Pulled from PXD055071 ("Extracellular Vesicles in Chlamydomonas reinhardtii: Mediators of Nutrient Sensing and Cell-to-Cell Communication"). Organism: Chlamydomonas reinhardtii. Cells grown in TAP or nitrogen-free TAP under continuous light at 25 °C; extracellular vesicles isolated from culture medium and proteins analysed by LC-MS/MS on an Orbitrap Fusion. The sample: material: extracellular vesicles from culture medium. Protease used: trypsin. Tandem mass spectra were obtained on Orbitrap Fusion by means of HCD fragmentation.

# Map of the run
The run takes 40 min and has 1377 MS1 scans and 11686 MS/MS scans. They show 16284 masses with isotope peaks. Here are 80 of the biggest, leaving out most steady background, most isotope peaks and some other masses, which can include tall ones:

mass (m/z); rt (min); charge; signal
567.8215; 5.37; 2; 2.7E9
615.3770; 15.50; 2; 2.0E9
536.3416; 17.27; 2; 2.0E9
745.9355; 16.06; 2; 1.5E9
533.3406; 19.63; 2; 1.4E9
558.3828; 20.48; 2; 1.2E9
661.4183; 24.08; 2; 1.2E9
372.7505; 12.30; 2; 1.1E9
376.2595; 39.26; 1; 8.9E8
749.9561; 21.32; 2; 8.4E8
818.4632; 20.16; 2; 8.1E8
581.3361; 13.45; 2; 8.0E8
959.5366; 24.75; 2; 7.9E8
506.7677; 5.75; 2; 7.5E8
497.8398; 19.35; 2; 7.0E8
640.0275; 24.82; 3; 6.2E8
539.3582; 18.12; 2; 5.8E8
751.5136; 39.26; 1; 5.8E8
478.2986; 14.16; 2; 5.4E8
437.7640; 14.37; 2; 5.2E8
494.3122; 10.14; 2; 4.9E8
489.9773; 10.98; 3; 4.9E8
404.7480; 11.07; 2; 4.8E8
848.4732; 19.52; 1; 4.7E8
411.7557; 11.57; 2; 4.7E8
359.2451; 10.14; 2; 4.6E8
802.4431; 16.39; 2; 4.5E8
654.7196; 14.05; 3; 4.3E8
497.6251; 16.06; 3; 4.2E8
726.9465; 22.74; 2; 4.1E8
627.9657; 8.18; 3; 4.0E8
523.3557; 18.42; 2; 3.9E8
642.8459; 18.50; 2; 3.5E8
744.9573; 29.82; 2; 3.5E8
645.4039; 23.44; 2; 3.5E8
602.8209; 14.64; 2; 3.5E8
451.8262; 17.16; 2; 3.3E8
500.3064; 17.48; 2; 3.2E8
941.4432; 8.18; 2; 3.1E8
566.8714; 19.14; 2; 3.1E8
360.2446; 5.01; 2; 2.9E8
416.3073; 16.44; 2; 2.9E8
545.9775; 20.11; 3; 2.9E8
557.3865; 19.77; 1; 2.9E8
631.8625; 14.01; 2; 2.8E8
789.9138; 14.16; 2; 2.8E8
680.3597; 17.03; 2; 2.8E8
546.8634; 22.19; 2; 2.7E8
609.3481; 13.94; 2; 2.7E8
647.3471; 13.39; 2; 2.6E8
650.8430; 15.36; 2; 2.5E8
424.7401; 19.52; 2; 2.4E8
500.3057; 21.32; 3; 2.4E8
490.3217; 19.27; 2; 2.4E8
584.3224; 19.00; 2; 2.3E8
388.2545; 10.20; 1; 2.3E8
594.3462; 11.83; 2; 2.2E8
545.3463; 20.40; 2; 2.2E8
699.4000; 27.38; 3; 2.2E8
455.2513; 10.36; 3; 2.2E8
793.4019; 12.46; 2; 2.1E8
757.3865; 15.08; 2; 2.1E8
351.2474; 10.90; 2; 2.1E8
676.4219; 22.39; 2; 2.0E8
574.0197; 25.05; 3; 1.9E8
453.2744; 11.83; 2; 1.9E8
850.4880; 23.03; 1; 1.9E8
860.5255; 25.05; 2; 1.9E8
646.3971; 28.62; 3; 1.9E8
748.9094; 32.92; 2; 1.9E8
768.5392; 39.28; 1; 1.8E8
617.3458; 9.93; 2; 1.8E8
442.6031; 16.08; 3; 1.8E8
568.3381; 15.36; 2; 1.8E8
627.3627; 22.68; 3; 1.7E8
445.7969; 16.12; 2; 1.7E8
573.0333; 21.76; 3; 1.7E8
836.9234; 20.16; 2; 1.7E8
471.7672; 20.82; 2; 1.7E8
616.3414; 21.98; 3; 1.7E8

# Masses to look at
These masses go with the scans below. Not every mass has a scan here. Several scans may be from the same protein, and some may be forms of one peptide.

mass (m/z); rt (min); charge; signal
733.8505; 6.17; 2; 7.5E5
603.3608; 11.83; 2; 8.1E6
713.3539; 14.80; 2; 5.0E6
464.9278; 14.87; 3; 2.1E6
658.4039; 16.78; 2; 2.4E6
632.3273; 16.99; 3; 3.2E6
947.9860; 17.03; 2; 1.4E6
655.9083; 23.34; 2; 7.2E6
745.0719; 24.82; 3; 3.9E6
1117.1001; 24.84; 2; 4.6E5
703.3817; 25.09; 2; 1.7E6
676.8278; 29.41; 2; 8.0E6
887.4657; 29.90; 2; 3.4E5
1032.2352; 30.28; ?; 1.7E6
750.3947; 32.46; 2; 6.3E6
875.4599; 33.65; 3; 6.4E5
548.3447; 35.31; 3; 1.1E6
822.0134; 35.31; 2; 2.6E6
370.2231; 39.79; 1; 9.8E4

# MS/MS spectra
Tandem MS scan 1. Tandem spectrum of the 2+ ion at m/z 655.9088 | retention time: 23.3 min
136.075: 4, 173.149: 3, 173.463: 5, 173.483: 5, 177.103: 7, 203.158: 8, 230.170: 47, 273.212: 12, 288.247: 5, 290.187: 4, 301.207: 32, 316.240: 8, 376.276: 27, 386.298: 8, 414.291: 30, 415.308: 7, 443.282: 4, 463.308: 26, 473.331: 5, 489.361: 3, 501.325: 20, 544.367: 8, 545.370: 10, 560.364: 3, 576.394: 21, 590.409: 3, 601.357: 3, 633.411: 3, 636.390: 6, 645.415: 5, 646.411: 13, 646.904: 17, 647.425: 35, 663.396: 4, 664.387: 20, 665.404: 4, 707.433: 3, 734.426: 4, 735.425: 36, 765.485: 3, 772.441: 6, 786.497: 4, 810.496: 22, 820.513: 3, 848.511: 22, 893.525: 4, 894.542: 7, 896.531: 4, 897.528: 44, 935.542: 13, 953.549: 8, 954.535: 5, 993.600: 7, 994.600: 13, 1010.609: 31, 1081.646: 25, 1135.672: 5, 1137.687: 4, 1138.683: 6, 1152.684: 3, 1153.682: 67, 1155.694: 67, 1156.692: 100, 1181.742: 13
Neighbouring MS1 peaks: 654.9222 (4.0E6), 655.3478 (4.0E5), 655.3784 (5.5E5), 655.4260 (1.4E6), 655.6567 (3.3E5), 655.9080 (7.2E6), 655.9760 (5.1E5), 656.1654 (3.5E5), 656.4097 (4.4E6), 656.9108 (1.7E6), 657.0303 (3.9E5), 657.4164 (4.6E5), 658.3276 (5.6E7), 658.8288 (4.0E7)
Peak labels: y1 (376.276), y2 (463.308), y3 (576.394), y4 (647.425), y5 (810.496), y6 (897.528), y7 (1010.609), b1 (301.207), b2 (414.291), b3 (501.325), b4 (664.387), b5 (735.425), b6 (848.511), b7 (935.542), a1 (273.212), a2 (386.298), a3 (473.331), a4 (636.390), a5 (707.433), a6 (820.513), precursor-H2O++ (646.904), immonium Y (136.075), intact tag (230.170)
Peptide call: [TMT6plex]-ALSYALSK[TMT6plex] (firm, 99%)

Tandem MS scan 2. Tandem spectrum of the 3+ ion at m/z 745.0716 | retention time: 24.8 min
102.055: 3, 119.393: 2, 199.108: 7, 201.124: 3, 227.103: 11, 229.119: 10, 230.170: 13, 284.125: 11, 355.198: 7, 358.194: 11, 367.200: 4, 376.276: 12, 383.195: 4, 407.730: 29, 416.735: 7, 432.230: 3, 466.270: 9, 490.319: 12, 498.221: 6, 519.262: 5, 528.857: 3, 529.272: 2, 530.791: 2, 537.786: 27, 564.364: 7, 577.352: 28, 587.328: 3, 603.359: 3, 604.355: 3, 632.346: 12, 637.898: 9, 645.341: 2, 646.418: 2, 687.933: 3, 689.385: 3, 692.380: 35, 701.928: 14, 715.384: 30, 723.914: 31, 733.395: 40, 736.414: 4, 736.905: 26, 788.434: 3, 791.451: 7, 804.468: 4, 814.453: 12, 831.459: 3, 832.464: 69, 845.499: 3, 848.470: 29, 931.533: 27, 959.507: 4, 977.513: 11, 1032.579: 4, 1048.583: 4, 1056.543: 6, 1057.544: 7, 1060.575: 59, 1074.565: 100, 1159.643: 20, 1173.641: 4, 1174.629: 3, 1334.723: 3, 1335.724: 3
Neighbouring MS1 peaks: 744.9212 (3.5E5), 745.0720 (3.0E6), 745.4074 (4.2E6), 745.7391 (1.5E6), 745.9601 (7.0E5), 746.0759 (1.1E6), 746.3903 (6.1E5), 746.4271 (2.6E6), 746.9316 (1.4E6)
Peak labels: y1 (376.276), y2 (490.319), y3 (577.352), y4 (692.380), y5 (791.451), y6 (848.470), y7 (977.513), y8 (1074.565), y8++ (537.786), y9 (1173.641), b2 (432.230), b3 (519.262), b4 (632.346), b5 (733.395), b6 (832.464), b7 (931.533), b8 (1060.575), b9 (1159.643), y7-H2O (959.507), y8-NH3 (1057.544), y8-NH3++ (529.272), b5-H2O (715.384), b6-H2O (814.453), a4 (604.355), a6 (804.468), a8 (1032.579), internal PE-CO (199.108), internal SL (201.124), internal PE (227.103), internal VE (229.119), internal PEG (284.125), internal VPEG (383.195), internal PEGVD (498.221), immonium E (102.055), intact tag (230.170)
Peptide call: [TMT6plex]-SDSLTVVEVPEGVDSNK[TMT6plex] (firm, 99%)

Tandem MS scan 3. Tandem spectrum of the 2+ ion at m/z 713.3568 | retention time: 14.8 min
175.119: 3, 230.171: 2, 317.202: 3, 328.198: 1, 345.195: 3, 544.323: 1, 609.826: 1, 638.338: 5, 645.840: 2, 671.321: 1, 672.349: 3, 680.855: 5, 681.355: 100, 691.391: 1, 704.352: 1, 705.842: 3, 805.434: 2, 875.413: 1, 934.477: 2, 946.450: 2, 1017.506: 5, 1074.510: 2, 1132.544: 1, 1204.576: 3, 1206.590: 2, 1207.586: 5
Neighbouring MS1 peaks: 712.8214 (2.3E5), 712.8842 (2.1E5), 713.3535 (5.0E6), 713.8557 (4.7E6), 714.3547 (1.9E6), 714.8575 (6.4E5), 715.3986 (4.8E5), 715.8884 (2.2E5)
Peak labels: y1 (175.119), y6 (544.323), y7 (691.391), y8 (805.434), y9 (934.477), b1 (345.195), y3-NH3 (328.198), b4-CH4SO (671.321), b6-CH4SO (875.413), b7-CH4SO (946.450), b9-CH4SO (1074.510), a1 (317.202), precursor-CH4SO++ (681.355), precursor-H2O++ (704.352), intact tag (230.171)
Peptide call: [TMT6plex]-DM[Oxidation]ENFGAAGLR (good, 90%)

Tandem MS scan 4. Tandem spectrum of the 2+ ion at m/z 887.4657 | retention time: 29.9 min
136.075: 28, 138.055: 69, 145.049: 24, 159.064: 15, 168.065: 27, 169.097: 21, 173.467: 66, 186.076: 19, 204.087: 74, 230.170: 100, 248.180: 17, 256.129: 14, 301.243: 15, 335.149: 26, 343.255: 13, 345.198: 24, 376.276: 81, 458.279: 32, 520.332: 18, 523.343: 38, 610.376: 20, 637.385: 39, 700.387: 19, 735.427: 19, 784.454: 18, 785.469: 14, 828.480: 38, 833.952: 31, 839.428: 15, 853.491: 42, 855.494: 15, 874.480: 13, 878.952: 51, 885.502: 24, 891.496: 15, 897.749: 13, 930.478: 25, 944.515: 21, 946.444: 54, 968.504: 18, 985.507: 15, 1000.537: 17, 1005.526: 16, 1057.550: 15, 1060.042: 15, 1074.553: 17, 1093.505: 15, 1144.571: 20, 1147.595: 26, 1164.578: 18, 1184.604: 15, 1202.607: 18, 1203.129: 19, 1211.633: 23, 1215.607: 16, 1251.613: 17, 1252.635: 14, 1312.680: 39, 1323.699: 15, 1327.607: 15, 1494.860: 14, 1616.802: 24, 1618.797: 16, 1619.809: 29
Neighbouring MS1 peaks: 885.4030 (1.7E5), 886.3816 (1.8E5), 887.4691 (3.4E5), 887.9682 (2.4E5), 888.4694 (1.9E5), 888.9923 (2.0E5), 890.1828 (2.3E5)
Peak labels: y1 (376.276), y2 (523.343), y3 (610.376), y5 (828.480), y7 (1074.553), y8 (1202.607), b1 (345.198), b2 (458.279), b4 (700.387), b6 (946.444), b7 (1093.505), b8 (1164.578), y8-H2O (1184.604), precursor-NH3++ (878.952), intact tag (230.170)
Peptide call: [TMT6plex]-DLNQMDFASFK[TMT6plex] (firm, 99%)

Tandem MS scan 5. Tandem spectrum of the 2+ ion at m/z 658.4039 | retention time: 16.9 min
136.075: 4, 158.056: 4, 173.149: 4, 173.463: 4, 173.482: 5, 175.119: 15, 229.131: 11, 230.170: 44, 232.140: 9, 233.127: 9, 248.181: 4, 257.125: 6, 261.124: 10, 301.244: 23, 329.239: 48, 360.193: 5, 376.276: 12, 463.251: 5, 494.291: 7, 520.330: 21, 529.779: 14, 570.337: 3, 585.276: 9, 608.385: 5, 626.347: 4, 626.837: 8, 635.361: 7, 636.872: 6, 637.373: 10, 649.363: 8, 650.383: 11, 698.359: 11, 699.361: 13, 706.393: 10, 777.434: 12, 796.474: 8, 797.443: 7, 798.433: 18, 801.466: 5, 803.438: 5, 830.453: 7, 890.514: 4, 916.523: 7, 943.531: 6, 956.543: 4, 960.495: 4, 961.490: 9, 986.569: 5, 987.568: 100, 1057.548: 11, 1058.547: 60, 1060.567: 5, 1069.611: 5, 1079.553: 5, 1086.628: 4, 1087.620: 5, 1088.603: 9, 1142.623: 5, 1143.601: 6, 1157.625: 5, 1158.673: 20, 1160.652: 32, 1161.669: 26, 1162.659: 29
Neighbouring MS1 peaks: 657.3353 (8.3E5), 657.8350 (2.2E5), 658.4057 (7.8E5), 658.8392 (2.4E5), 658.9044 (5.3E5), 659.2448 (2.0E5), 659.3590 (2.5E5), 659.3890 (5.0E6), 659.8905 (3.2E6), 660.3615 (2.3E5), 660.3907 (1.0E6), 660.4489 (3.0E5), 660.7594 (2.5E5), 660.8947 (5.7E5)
Peak labels: y1 (376.276), y3 (520.330), y4 (635.361), y5 (706.393), y6 (777.434), y7 (890.514), y8 (987.568), y8++ (494.291), b1 (329.239), b6 (796.474), a1 (301.244), intact tag (230.170)
Peptide call: [TMT6plex]-VPLAADGSK[TMT6plex] (firm, 99%)

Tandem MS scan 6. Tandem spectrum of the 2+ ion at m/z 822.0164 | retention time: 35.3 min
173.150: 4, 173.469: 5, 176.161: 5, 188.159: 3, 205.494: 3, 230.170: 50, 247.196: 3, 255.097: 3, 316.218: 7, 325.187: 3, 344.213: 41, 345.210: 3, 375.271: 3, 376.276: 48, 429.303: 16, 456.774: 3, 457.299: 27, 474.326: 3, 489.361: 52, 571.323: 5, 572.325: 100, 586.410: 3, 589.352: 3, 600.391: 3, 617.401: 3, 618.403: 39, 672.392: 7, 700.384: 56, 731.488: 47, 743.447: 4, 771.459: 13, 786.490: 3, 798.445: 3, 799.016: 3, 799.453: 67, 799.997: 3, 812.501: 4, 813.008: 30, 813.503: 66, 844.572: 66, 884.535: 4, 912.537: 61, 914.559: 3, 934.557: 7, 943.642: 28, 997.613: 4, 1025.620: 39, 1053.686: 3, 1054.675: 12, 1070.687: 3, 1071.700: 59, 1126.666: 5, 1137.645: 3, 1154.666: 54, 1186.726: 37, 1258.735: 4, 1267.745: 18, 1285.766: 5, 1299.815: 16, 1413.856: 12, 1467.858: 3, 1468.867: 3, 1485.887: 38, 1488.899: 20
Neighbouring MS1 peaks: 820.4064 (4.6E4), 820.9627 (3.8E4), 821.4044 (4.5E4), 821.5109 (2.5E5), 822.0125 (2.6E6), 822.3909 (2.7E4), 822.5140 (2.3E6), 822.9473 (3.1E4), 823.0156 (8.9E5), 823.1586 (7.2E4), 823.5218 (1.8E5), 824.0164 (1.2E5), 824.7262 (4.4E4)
Peak labels: y1 (376.276), y2 (489.361), y3 (618.403), y4 (731.488), y5 (844.572), y6 (943.642), y7 (1071.700), y8 (1186.726), y9 (1299.815), b1 (344.213), b2 (457.299), b3 (572.325), b4 (700.384), b5 (799.453), b6 (912.537), b7 (1025.620), b8 (1154.666), b9 (1267.745), y3-H2O (600.391), y7-H2O (1053.686), y7-NH3 (1054.675), b8-NH3 (1137.645), a1 (316.218), a2 (429.303), a4 (672.392), a5 (771.459), a8 (1126.666), precursor-H2O++ (813.008), precursor-NH3++ (813.503), intact tag (230.170)
Peptide call: [TMT6plex]-NIDQVLLELK[TMT6plex] (good, 90%)

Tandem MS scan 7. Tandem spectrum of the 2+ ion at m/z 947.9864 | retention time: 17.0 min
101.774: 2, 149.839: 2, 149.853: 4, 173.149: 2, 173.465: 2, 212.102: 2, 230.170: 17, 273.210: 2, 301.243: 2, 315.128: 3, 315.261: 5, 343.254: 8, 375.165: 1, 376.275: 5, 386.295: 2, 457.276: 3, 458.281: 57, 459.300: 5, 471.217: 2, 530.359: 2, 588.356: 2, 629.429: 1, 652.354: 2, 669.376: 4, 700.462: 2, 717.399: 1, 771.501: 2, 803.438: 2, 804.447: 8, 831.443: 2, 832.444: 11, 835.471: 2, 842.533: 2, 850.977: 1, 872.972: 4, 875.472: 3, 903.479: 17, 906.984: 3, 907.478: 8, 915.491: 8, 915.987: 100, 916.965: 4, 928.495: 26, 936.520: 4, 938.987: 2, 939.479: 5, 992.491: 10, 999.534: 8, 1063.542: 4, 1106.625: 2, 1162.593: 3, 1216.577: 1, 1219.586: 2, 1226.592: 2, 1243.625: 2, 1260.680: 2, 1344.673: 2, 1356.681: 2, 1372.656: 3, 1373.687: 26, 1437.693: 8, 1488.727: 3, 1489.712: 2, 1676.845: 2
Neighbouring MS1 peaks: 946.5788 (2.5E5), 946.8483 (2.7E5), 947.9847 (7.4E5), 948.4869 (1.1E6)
Peak labels: y1 (376.275), y3 (652.354), y6 (992.491), y8 (1226.592), y10 (1437.693), b1 (343.254), b2 (458.281), b4 (669.376), b5 (832.444), b6 (903.479), b9 (1243.625), b10 (1372.656), y3-CH4SO (588.356), y4-CH4SO (717.399), y5-CH4SO (831.443), y6-CH4SO (928.495), y7-CH4SO (999.534), y8-CH4SO (1162.593), y10-CH4SO (1373.687), y11-CH4SO (1488.727), a1 (315.261), a5 (804.447), a10 (1344.673), precursor-CH4SO++ (915.987), precursor-H2O++ (938.987), precursor-NH3++ (939.479), internal PNY (375.165), intact tag (230.170)
Peptide call: [TMT6plex]-LDPNYAPNEEM[Oxidation]K[TMT6plex] (firm, 99%)

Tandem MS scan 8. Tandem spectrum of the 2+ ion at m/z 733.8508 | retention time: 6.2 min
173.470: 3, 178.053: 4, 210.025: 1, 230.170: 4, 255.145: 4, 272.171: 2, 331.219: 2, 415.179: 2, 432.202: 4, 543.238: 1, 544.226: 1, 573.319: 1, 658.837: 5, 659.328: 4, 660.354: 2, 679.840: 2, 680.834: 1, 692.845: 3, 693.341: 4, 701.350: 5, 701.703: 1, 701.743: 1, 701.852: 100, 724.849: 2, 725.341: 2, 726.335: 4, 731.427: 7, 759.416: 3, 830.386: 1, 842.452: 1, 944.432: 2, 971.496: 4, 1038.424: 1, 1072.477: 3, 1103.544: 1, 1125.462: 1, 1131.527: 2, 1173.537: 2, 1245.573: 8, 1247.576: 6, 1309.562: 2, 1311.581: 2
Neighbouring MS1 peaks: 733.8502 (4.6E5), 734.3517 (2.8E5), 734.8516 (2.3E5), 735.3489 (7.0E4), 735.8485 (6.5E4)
Peak labels: y2 (272.171), y3 (432.202), b1 (331.219), b3 (573.319), b4 (660.354), b5 (759.416), y2-NH3 (255.145), y3-NH3 (415.179), y4-H2O (543.238), y4-NH3 (544.226), y7-CH4SO (830.386), y9-CH4SO (1072.477), b6-CH4SO (842.452), b7-CH4SO (971.496), b8-CH4SO (1131.527), a5 (731.427), precursor-CH4SO++ (701.852), precursor-H2O++ (724.849), precursor-NH3++ (725.341), intact tag (230.170)
Peptide call: [TMT6plex]-TQNSVM[Oxidation]EC[Carbamidomethyl]PR (good, 90%)

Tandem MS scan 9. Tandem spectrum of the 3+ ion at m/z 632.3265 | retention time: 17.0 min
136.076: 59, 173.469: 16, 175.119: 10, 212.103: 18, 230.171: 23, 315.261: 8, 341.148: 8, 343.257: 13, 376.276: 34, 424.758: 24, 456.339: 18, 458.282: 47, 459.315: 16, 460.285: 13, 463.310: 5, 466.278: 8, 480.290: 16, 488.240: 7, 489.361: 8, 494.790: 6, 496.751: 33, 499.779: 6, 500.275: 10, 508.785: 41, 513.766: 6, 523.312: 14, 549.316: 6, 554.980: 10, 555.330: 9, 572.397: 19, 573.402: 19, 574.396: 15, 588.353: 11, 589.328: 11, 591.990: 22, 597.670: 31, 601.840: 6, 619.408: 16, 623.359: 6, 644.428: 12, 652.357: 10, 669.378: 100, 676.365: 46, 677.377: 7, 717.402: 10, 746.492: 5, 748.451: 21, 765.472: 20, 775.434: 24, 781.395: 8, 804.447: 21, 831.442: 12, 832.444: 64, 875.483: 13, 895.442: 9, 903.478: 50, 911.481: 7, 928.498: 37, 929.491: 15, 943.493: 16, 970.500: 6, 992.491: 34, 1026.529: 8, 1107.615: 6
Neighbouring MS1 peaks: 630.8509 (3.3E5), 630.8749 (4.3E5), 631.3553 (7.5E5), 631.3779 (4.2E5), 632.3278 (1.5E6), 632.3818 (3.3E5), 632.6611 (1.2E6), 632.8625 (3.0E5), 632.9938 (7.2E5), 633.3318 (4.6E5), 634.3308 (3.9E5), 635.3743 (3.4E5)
The same neutral mass as scan 7, in a different charge state and at about the same time. The peaks in common include scan 7's b1, b2, b4, b5, b6, y1, y3 and y6.
Peak labels: y1 (376.276), y2 (523.312), y3 (652.357), y4 (781.395), y5 (895.442), y6 (992.491), y6++ (496.751), b1 (343.257), b2 (458.282), b3 (555.330), b4 (669.378), b5 (832.444), b6 (903.478), y2-CH4SO (459.315), y3-CH4SO (588.353), y4-CH4SO (717.402), y5-CH4SO (831.442), y6-CH4SO (928.498), y6-NH3++ (488.240), a1 (315.261), a5 (804.447), a6 (875.483), internal PN (212.103), internal PNE (341.148), immonium Y (136.076), intact tag (230.171)
Peptide call: [TMT6plex]-LDPNYAPNEEM[Oxidation]K[TMT6plex] (firm, 99%)

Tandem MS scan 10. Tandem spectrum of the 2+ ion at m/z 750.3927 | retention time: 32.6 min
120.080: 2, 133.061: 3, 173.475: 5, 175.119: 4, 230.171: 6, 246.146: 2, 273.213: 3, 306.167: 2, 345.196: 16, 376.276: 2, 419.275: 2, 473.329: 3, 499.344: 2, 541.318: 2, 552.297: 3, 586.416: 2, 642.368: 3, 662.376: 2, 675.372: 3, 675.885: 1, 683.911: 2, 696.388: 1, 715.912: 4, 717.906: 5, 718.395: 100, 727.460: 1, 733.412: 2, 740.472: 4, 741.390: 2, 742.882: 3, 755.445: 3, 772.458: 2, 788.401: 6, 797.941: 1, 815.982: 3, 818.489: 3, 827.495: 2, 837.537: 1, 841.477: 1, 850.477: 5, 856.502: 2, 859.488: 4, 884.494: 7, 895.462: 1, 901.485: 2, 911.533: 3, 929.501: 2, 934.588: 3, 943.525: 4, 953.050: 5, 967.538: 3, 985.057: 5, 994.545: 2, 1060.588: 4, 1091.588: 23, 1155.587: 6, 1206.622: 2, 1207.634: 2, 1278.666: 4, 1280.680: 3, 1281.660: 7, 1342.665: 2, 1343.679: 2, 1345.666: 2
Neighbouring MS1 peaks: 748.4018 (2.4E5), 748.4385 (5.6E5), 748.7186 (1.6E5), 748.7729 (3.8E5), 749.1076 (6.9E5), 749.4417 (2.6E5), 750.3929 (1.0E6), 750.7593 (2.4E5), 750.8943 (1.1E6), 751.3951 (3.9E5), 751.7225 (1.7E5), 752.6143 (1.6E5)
Peak labels: y1 (175.119), y9 (1155.587), b1 (345.196), b3 (541.318), b4 (642.368), b5 (755.445), b6 (884.494), y4-CH4SO (552.297), y7-CH4SO (895.462), y9-CH4SO (1091.588), a5 (727.460), a6 (856.502), precursor-CH4SO++ (718.395), precursor-H2O++ (741.390), immonium F (120.080), intact tag (230.171)
Peptide call: [TMT6plex]-DPVTIEM[Oxidation]FFR (good, 90%)

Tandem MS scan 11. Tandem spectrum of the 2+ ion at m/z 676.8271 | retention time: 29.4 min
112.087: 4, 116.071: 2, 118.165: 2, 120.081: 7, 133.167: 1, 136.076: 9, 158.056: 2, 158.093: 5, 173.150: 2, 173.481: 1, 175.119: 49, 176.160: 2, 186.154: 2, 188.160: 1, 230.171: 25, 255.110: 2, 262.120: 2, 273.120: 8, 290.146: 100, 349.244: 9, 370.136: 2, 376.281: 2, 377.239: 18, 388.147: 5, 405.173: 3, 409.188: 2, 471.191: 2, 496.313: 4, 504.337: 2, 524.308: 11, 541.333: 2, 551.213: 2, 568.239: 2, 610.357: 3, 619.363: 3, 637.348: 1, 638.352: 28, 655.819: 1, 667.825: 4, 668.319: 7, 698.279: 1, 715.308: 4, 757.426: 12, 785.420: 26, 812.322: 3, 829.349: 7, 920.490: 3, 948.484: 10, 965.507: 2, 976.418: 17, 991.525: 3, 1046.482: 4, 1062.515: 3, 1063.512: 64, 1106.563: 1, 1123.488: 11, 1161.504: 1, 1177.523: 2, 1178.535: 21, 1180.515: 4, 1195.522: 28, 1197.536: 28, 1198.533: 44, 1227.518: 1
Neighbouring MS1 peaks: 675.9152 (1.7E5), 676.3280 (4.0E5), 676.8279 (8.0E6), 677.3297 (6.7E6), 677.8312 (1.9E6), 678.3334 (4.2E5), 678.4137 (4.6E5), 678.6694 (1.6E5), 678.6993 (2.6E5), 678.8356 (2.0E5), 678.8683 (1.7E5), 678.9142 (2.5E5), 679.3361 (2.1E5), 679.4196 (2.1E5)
Peak labels: y1 (175.119), y2 (290.146), y3 (405.173), y4 (568.239), y5 (715.308), y6 (829.349), y7 (976.418), b1 (377.239), b2 (524.308), b3 (638.352), b4 (785.420), b5 (948.484), b6 (1063.512), b7 (1178.535), y1-NH3 (158.093), y2-NH3 (273.120), y3-NH3 (388.147), y4-NH3 (551.213), y5-NH3 (698.279), y6-NH3 (812.322), b6-NH3 (1046.482), b7-NH3 (1161.504), a1 (349.244), a2 (496.313), a3 (610.357), a4 (757.426), a5 (920.490), precursor-H2O++ (667.825), precursor-NH3++ (668.319), internal FN (262.120), internal FNF (409.188), immonium R-NH3 (112.087), immonium F (120.081), immonium Y (136.076), intact tag (230.171)
Peptide call: [TMT6plex]-FFNFYDDR (firm, 99%)

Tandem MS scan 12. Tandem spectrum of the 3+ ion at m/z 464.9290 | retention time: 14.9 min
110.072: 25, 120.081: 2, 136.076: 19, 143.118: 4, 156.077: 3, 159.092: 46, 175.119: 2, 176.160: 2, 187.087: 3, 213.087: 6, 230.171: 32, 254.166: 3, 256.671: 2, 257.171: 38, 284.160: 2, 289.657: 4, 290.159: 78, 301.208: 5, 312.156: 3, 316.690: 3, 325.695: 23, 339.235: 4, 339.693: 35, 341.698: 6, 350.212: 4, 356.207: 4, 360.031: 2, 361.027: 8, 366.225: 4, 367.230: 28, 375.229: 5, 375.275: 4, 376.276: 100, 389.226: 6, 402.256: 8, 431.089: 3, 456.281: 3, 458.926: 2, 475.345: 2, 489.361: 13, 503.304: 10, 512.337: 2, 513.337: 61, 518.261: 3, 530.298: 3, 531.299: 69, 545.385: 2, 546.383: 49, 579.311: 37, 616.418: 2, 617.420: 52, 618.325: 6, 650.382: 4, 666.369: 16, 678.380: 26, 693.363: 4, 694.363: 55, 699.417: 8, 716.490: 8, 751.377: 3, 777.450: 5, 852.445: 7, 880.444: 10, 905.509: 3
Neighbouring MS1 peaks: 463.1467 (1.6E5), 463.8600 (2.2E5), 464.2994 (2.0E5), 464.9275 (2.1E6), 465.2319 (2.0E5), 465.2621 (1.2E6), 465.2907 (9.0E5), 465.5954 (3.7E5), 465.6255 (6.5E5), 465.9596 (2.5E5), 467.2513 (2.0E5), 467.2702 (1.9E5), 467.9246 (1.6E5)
Peak labels: y1 (376.276), y2 (513.337), y2++ (257.171), y3 (699.417), y3++ (350.212), b1 (301.208), b2 (402.256), b3 (531.299), b4 (694.363), b5 (880.444), y3-NH3++ (341.698), a3 (503.304), a4 (666.369), a5 (852.445), precursor-H2O+++ (458.926), immonium H (110.072), immonium Y (136.076), immonium W (159.092), intact tag (230.171)
Peptide call: [TMT6plex]-ATEYWHK[TMT6plex] (firm, 99%)
Likely interfering peptide: [TMT6plex]-HPDVVAGIK[TMT6plex] (3+), giving y2 (489.361), y3 (546.383), b3 (579.311), y4 (617.420), b4 (678.380), y5 (716.490), b5 (777.450), b7 (905.509)

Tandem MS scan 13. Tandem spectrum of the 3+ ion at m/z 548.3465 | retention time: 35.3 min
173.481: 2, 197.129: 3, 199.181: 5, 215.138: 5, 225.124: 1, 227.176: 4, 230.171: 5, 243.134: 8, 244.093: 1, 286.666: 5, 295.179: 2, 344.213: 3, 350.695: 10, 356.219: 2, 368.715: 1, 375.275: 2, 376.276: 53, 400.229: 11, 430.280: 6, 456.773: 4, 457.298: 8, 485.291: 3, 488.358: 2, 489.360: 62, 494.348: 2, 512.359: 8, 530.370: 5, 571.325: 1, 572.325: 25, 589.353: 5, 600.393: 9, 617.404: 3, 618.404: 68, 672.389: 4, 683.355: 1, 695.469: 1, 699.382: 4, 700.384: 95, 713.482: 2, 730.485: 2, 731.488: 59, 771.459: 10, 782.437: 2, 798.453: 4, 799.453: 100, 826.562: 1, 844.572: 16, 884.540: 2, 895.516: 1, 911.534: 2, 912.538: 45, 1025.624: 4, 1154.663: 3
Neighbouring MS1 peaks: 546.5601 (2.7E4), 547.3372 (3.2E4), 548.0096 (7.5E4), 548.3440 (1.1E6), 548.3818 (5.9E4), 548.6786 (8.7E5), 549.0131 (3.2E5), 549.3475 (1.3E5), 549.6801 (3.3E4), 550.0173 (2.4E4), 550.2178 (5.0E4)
Same neutral mass as scan 6, in a different charge state and at about the same time. The peaks in common include scan 6's b6, b7, b8, y1, y2, y3, y4 and y5.
Peak labels: y1 (376.276), y2 (489.360), y3 (618.404), y4 (731.488), y5 (844.572), b1 (344.213), b2 (457.298), b3 (572.325), b4 (700.384), b5 (799.453), b6 (912.538), b7 (1025.624), b8 (1154.663), y3-H2O (600.393), y4-H2O (713.482), y5-H2O (826.562), b4-NH3 (683.355), b6-NH3 (895.516), a4 (672.389), a5 (771.459), a6 (884.540), internal LL-CO (199.181), internal LE-CO (215.138), internal LE-H2O (225.124), internal LL (227.176), internal LE (243.134), internal DQ (244.093), internal LLE (356.219), intact tag (230.171)
Peptide call: [TMT6plex]-NIDQVLLELK[TMT6plex] (good, 90%)

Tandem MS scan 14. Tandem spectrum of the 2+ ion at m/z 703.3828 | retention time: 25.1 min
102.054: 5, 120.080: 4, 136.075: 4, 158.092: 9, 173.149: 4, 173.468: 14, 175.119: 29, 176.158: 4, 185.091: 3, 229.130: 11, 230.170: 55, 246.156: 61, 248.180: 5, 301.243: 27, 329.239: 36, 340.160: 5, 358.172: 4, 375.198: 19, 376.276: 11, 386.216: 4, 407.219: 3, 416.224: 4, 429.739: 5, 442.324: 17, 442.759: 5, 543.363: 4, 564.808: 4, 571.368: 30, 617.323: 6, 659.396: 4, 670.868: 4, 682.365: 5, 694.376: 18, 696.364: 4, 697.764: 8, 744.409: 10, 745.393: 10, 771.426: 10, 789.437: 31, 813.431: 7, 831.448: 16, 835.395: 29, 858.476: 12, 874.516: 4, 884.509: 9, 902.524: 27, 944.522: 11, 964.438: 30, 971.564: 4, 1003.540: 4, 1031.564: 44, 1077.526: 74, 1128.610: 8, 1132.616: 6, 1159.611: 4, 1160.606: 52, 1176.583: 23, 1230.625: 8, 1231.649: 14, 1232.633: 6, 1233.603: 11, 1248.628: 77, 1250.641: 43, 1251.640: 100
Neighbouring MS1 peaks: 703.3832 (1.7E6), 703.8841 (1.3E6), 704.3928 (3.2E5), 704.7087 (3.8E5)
Peak labels: y1 (175.119), y2 (246.156), y3 (375.198), y5 (617.323), y7 (835.395), y8 (964.438), y9 (1077.526), b1 (329.239), b2 (442.324), b3 (571.368), b5 (789.437), b6 (902.524), b7 (1031.564), b8 (1160.606), b9 (1231.649), y1-NH3 (158.092), y2-NH3 (229.130), y3-NH3 (358.172), b5-H2O (771.426), b6-H2O (884.509), a1 (301.243), a3 (543.363), a8 (1132.616), precursor-H2O++ (694.376), immonium E (102.054), intact tag (230.170)
Peptide call: [TMT6plex]-VLEMSLEEAR (firm, 99%)

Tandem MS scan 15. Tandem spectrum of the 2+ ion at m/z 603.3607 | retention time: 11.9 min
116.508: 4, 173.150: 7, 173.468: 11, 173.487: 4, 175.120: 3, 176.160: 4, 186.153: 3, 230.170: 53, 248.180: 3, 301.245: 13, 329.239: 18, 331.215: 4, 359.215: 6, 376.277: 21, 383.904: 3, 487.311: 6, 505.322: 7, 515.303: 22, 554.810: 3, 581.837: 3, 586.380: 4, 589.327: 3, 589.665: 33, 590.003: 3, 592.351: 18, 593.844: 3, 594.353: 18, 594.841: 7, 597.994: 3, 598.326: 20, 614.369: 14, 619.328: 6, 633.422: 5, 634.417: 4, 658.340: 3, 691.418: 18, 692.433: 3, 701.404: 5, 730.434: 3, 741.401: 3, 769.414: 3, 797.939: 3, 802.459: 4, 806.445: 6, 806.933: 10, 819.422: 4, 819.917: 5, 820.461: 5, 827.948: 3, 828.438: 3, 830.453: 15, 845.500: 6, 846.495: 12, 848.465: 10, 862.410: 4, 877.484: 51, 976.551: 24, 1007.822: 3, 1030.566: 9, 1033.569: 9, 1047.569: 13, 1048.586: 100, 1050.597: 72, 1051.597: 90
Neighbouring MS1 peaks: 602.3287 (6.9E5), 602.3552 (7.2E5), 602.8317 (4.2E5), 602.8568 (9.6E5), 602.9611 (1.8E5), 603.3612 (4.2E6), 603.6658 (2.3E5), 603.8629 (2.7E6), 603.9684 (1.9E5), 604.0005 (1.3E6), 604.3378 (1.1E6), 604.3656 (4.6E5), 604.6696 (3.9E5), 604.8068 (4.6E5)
Peak labels: y1 (376.277), y2 (505.322), y3 (592.351), y4 (691.418), y5 (820.461), y6 (877.484), b1 (329.239), b3 (515.303), b4 (614.369), b5 (701.404), b6 (830.453), y5-H2O (802.459), a1 (301.245), a3 (487.311), a4 (586.380), precursor-H2O++ (594.353), intact tag (230.170)
Peptide call: [TMT6plex]-VGEVSEK[TMT6plex] (firm, 99%)

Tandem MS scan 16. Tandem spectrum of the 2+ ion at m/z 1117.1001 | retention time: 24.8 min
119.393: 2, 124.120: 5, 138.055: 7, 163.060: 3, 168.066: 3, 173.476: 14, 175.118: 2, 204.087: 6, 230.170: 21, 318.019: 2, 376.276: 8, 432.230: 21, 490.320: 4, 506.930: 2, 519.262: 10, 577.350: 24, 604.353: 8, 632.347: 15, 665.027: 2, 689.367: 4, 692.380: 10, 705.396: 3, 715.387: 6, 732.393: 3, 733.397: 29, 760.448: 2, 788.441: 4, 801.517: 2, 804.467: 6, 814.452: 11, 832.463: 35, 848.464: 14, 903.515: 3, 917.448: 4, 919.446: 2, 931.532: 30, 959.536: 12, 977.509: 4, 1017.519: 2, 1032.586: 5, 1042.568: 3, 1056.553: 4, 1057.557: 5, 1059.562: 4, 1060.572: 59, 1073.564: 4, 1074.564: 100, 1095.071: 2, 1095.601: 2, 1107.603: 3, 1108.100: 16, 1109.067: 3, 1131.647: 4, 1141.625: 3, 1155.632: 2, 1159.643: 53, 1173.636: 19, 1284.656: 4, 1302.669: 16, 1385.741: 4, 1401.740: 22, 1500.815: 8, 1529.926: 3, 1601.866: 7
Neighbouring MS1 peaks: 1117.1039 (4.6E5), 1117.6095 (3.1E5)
Same neutral mass as scan 2, at another charge and at about the same time. Shared peaks include scan 2's y1, y2, y3, y4, y6, y7, y8 and y9.
Peak labels: y1 (376.276), y2 (490.320), y3 (577.350), y4 (692.380), y6 (848.464), y7 (977.509), y8 (1074.564), y9 (1173.636), y10 (1302.669), y11 (1401.740), y12 (1500.815), y13 (1601.866), b2 (432.230), b3 (519.262), b4 (632.347), b5 (733.397), b6 (832.463), b7 (931.532), b8 (1060.572), b9 (1159.643), b11 (1385.741), y8-H2O (1056.553), y9-H2O (1155.632), y10-H2O (1284.656), b5-H2O (715.387), b6-H2O (814.452), b8-H2O (1042.568), b9-H2O (1141.625), a4 (604.353), a5 (705.396), a6 (804.467), a8 (1032.586), a9 (1131.647), precursor-H2O++ (1108.100), intact tag (230.170), y8-H2O 13C (1057.557)
Peptide call: [TMT6plex]-SDSLTVVEVPEGVDSNK[TMT6plex] (firm, 99%)

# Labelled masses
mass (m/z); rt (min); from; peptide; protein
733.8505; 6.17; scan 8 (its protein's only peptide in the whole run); [TMT6plex]-TQNSVM[Oxidation]EC[Carbamidomethyl]PR; K Homology domain-containing protein (A8I9W8) (rests on one peptide)
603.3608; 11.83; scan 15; [TMT6plex]-VGEVSEK[TMT6plex]; Phospholipid-transporting ATPase (A0A2K3D560)
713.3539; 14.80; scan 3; [TMT6plex]-DM[Oxidation]ENFGAAGLR; Phospholipid-transporting ATPase (A0A2K3D560)
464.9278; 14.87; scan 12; [TMT6plex]-ATEYWHK[TMT6plex]; Aminotransferase class V domain-containing protein (A8JFY9)
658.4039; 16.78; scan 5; [TMT6plex]-VPLAADGSK[TMT6plex]; Beta-adaptin appendage C-terminal subdomain domain-containing protein (A0A2K3D8H2)
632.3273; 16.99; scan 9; [TMT6plex]-LDPNYAPNEEM[Oxidation]K[TMT6plex]; Phospholipid-transporting ATPase (A0A2K3D560)
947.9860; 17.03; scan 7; [TMT6plex]-LDPNYAPNEEM[Oxidation]K[TMT6plex]; Phospholipid-transporting ATPase (A0A2K3D560)
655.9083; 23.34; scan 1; [TMT6plex]-ALSYALSK[TMT6plex]; Phospholipid-transporting ATPase (A0A2K3D560)
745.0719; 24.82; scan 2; [TMT6plex]-SDSLTVVEVPEGVDSNK[TMT6plex]; Aminotransferase class V domain-containing protein (A8JFY9)
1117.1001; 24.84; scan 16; [TMT6plex]-SDSLTVVEVPEGVDSNK[TMT6plex]; Aminotransferase class V domain-containing protein (A8JFY9)
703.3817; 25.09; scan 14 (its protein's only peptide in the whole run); [TMT6plex]-VLEMSLEEAR; Clp R domain-containing protein (A0A2K3CMT5) (rests on one peptide)
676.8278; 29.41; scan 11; [TMT6plex]-FFNFYDDR; Phospholipid-transporting ATPase (A0A2K3D560)
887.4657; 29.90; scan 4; [TMT6plex]-DLNQMDFASFK[TMT6plex]; Phospholipid-transporting ATPase (A0A2K3D560)
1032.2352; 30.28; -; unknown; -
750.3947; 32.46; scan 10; [TMT6plex]-DPVTIEM[Oxidation]FFR; Phospholipid-transporting ATPase (A0A2K3D560)
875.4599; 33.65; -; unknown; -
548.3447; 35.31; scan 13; [TMT6plex]-NIDQVLLELK[TMT6plex]; Beta-adaptin appendage C-terminal subdomain domain-containing protein (A0A2K3D8H2)
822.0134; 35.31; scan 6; [TMT6plex]-NIDQVLLELK[TMT6plex]; Beta-adaptin appendage C-terminal subdomain domain-containing protein (A0A2K3D8H2)
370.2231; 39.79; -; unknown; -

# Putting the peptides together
- Scans 1, 3, 4, 7, 9, 10, 11 and 15: 7 peptides of Phospholipid-transporting ATPase (CHLRE_12g536000v5, A0A2K3D560). These scans cover residues 195-205, 466-473, 484-493, 600-611, 617-627, 663-669 and 790-797 of its 1417 residues.
- Scans 2, 12 and 16: 2 peptides of Aminotransferase class V domain-containing protein (CHLRE_01g005150v5, A8JFY9). These scans cover residues 348-364 and 429-435 of its 448 residues.
- Scans 5, 6 and 13: 2 peptides of Beta-adaptin appendage C-terminal subdomain domain-containing protein (CHLRE_11g478156v5, A0A2K3D8H2). These scans cover residues 248-257 and 702-710 of its 859 residues.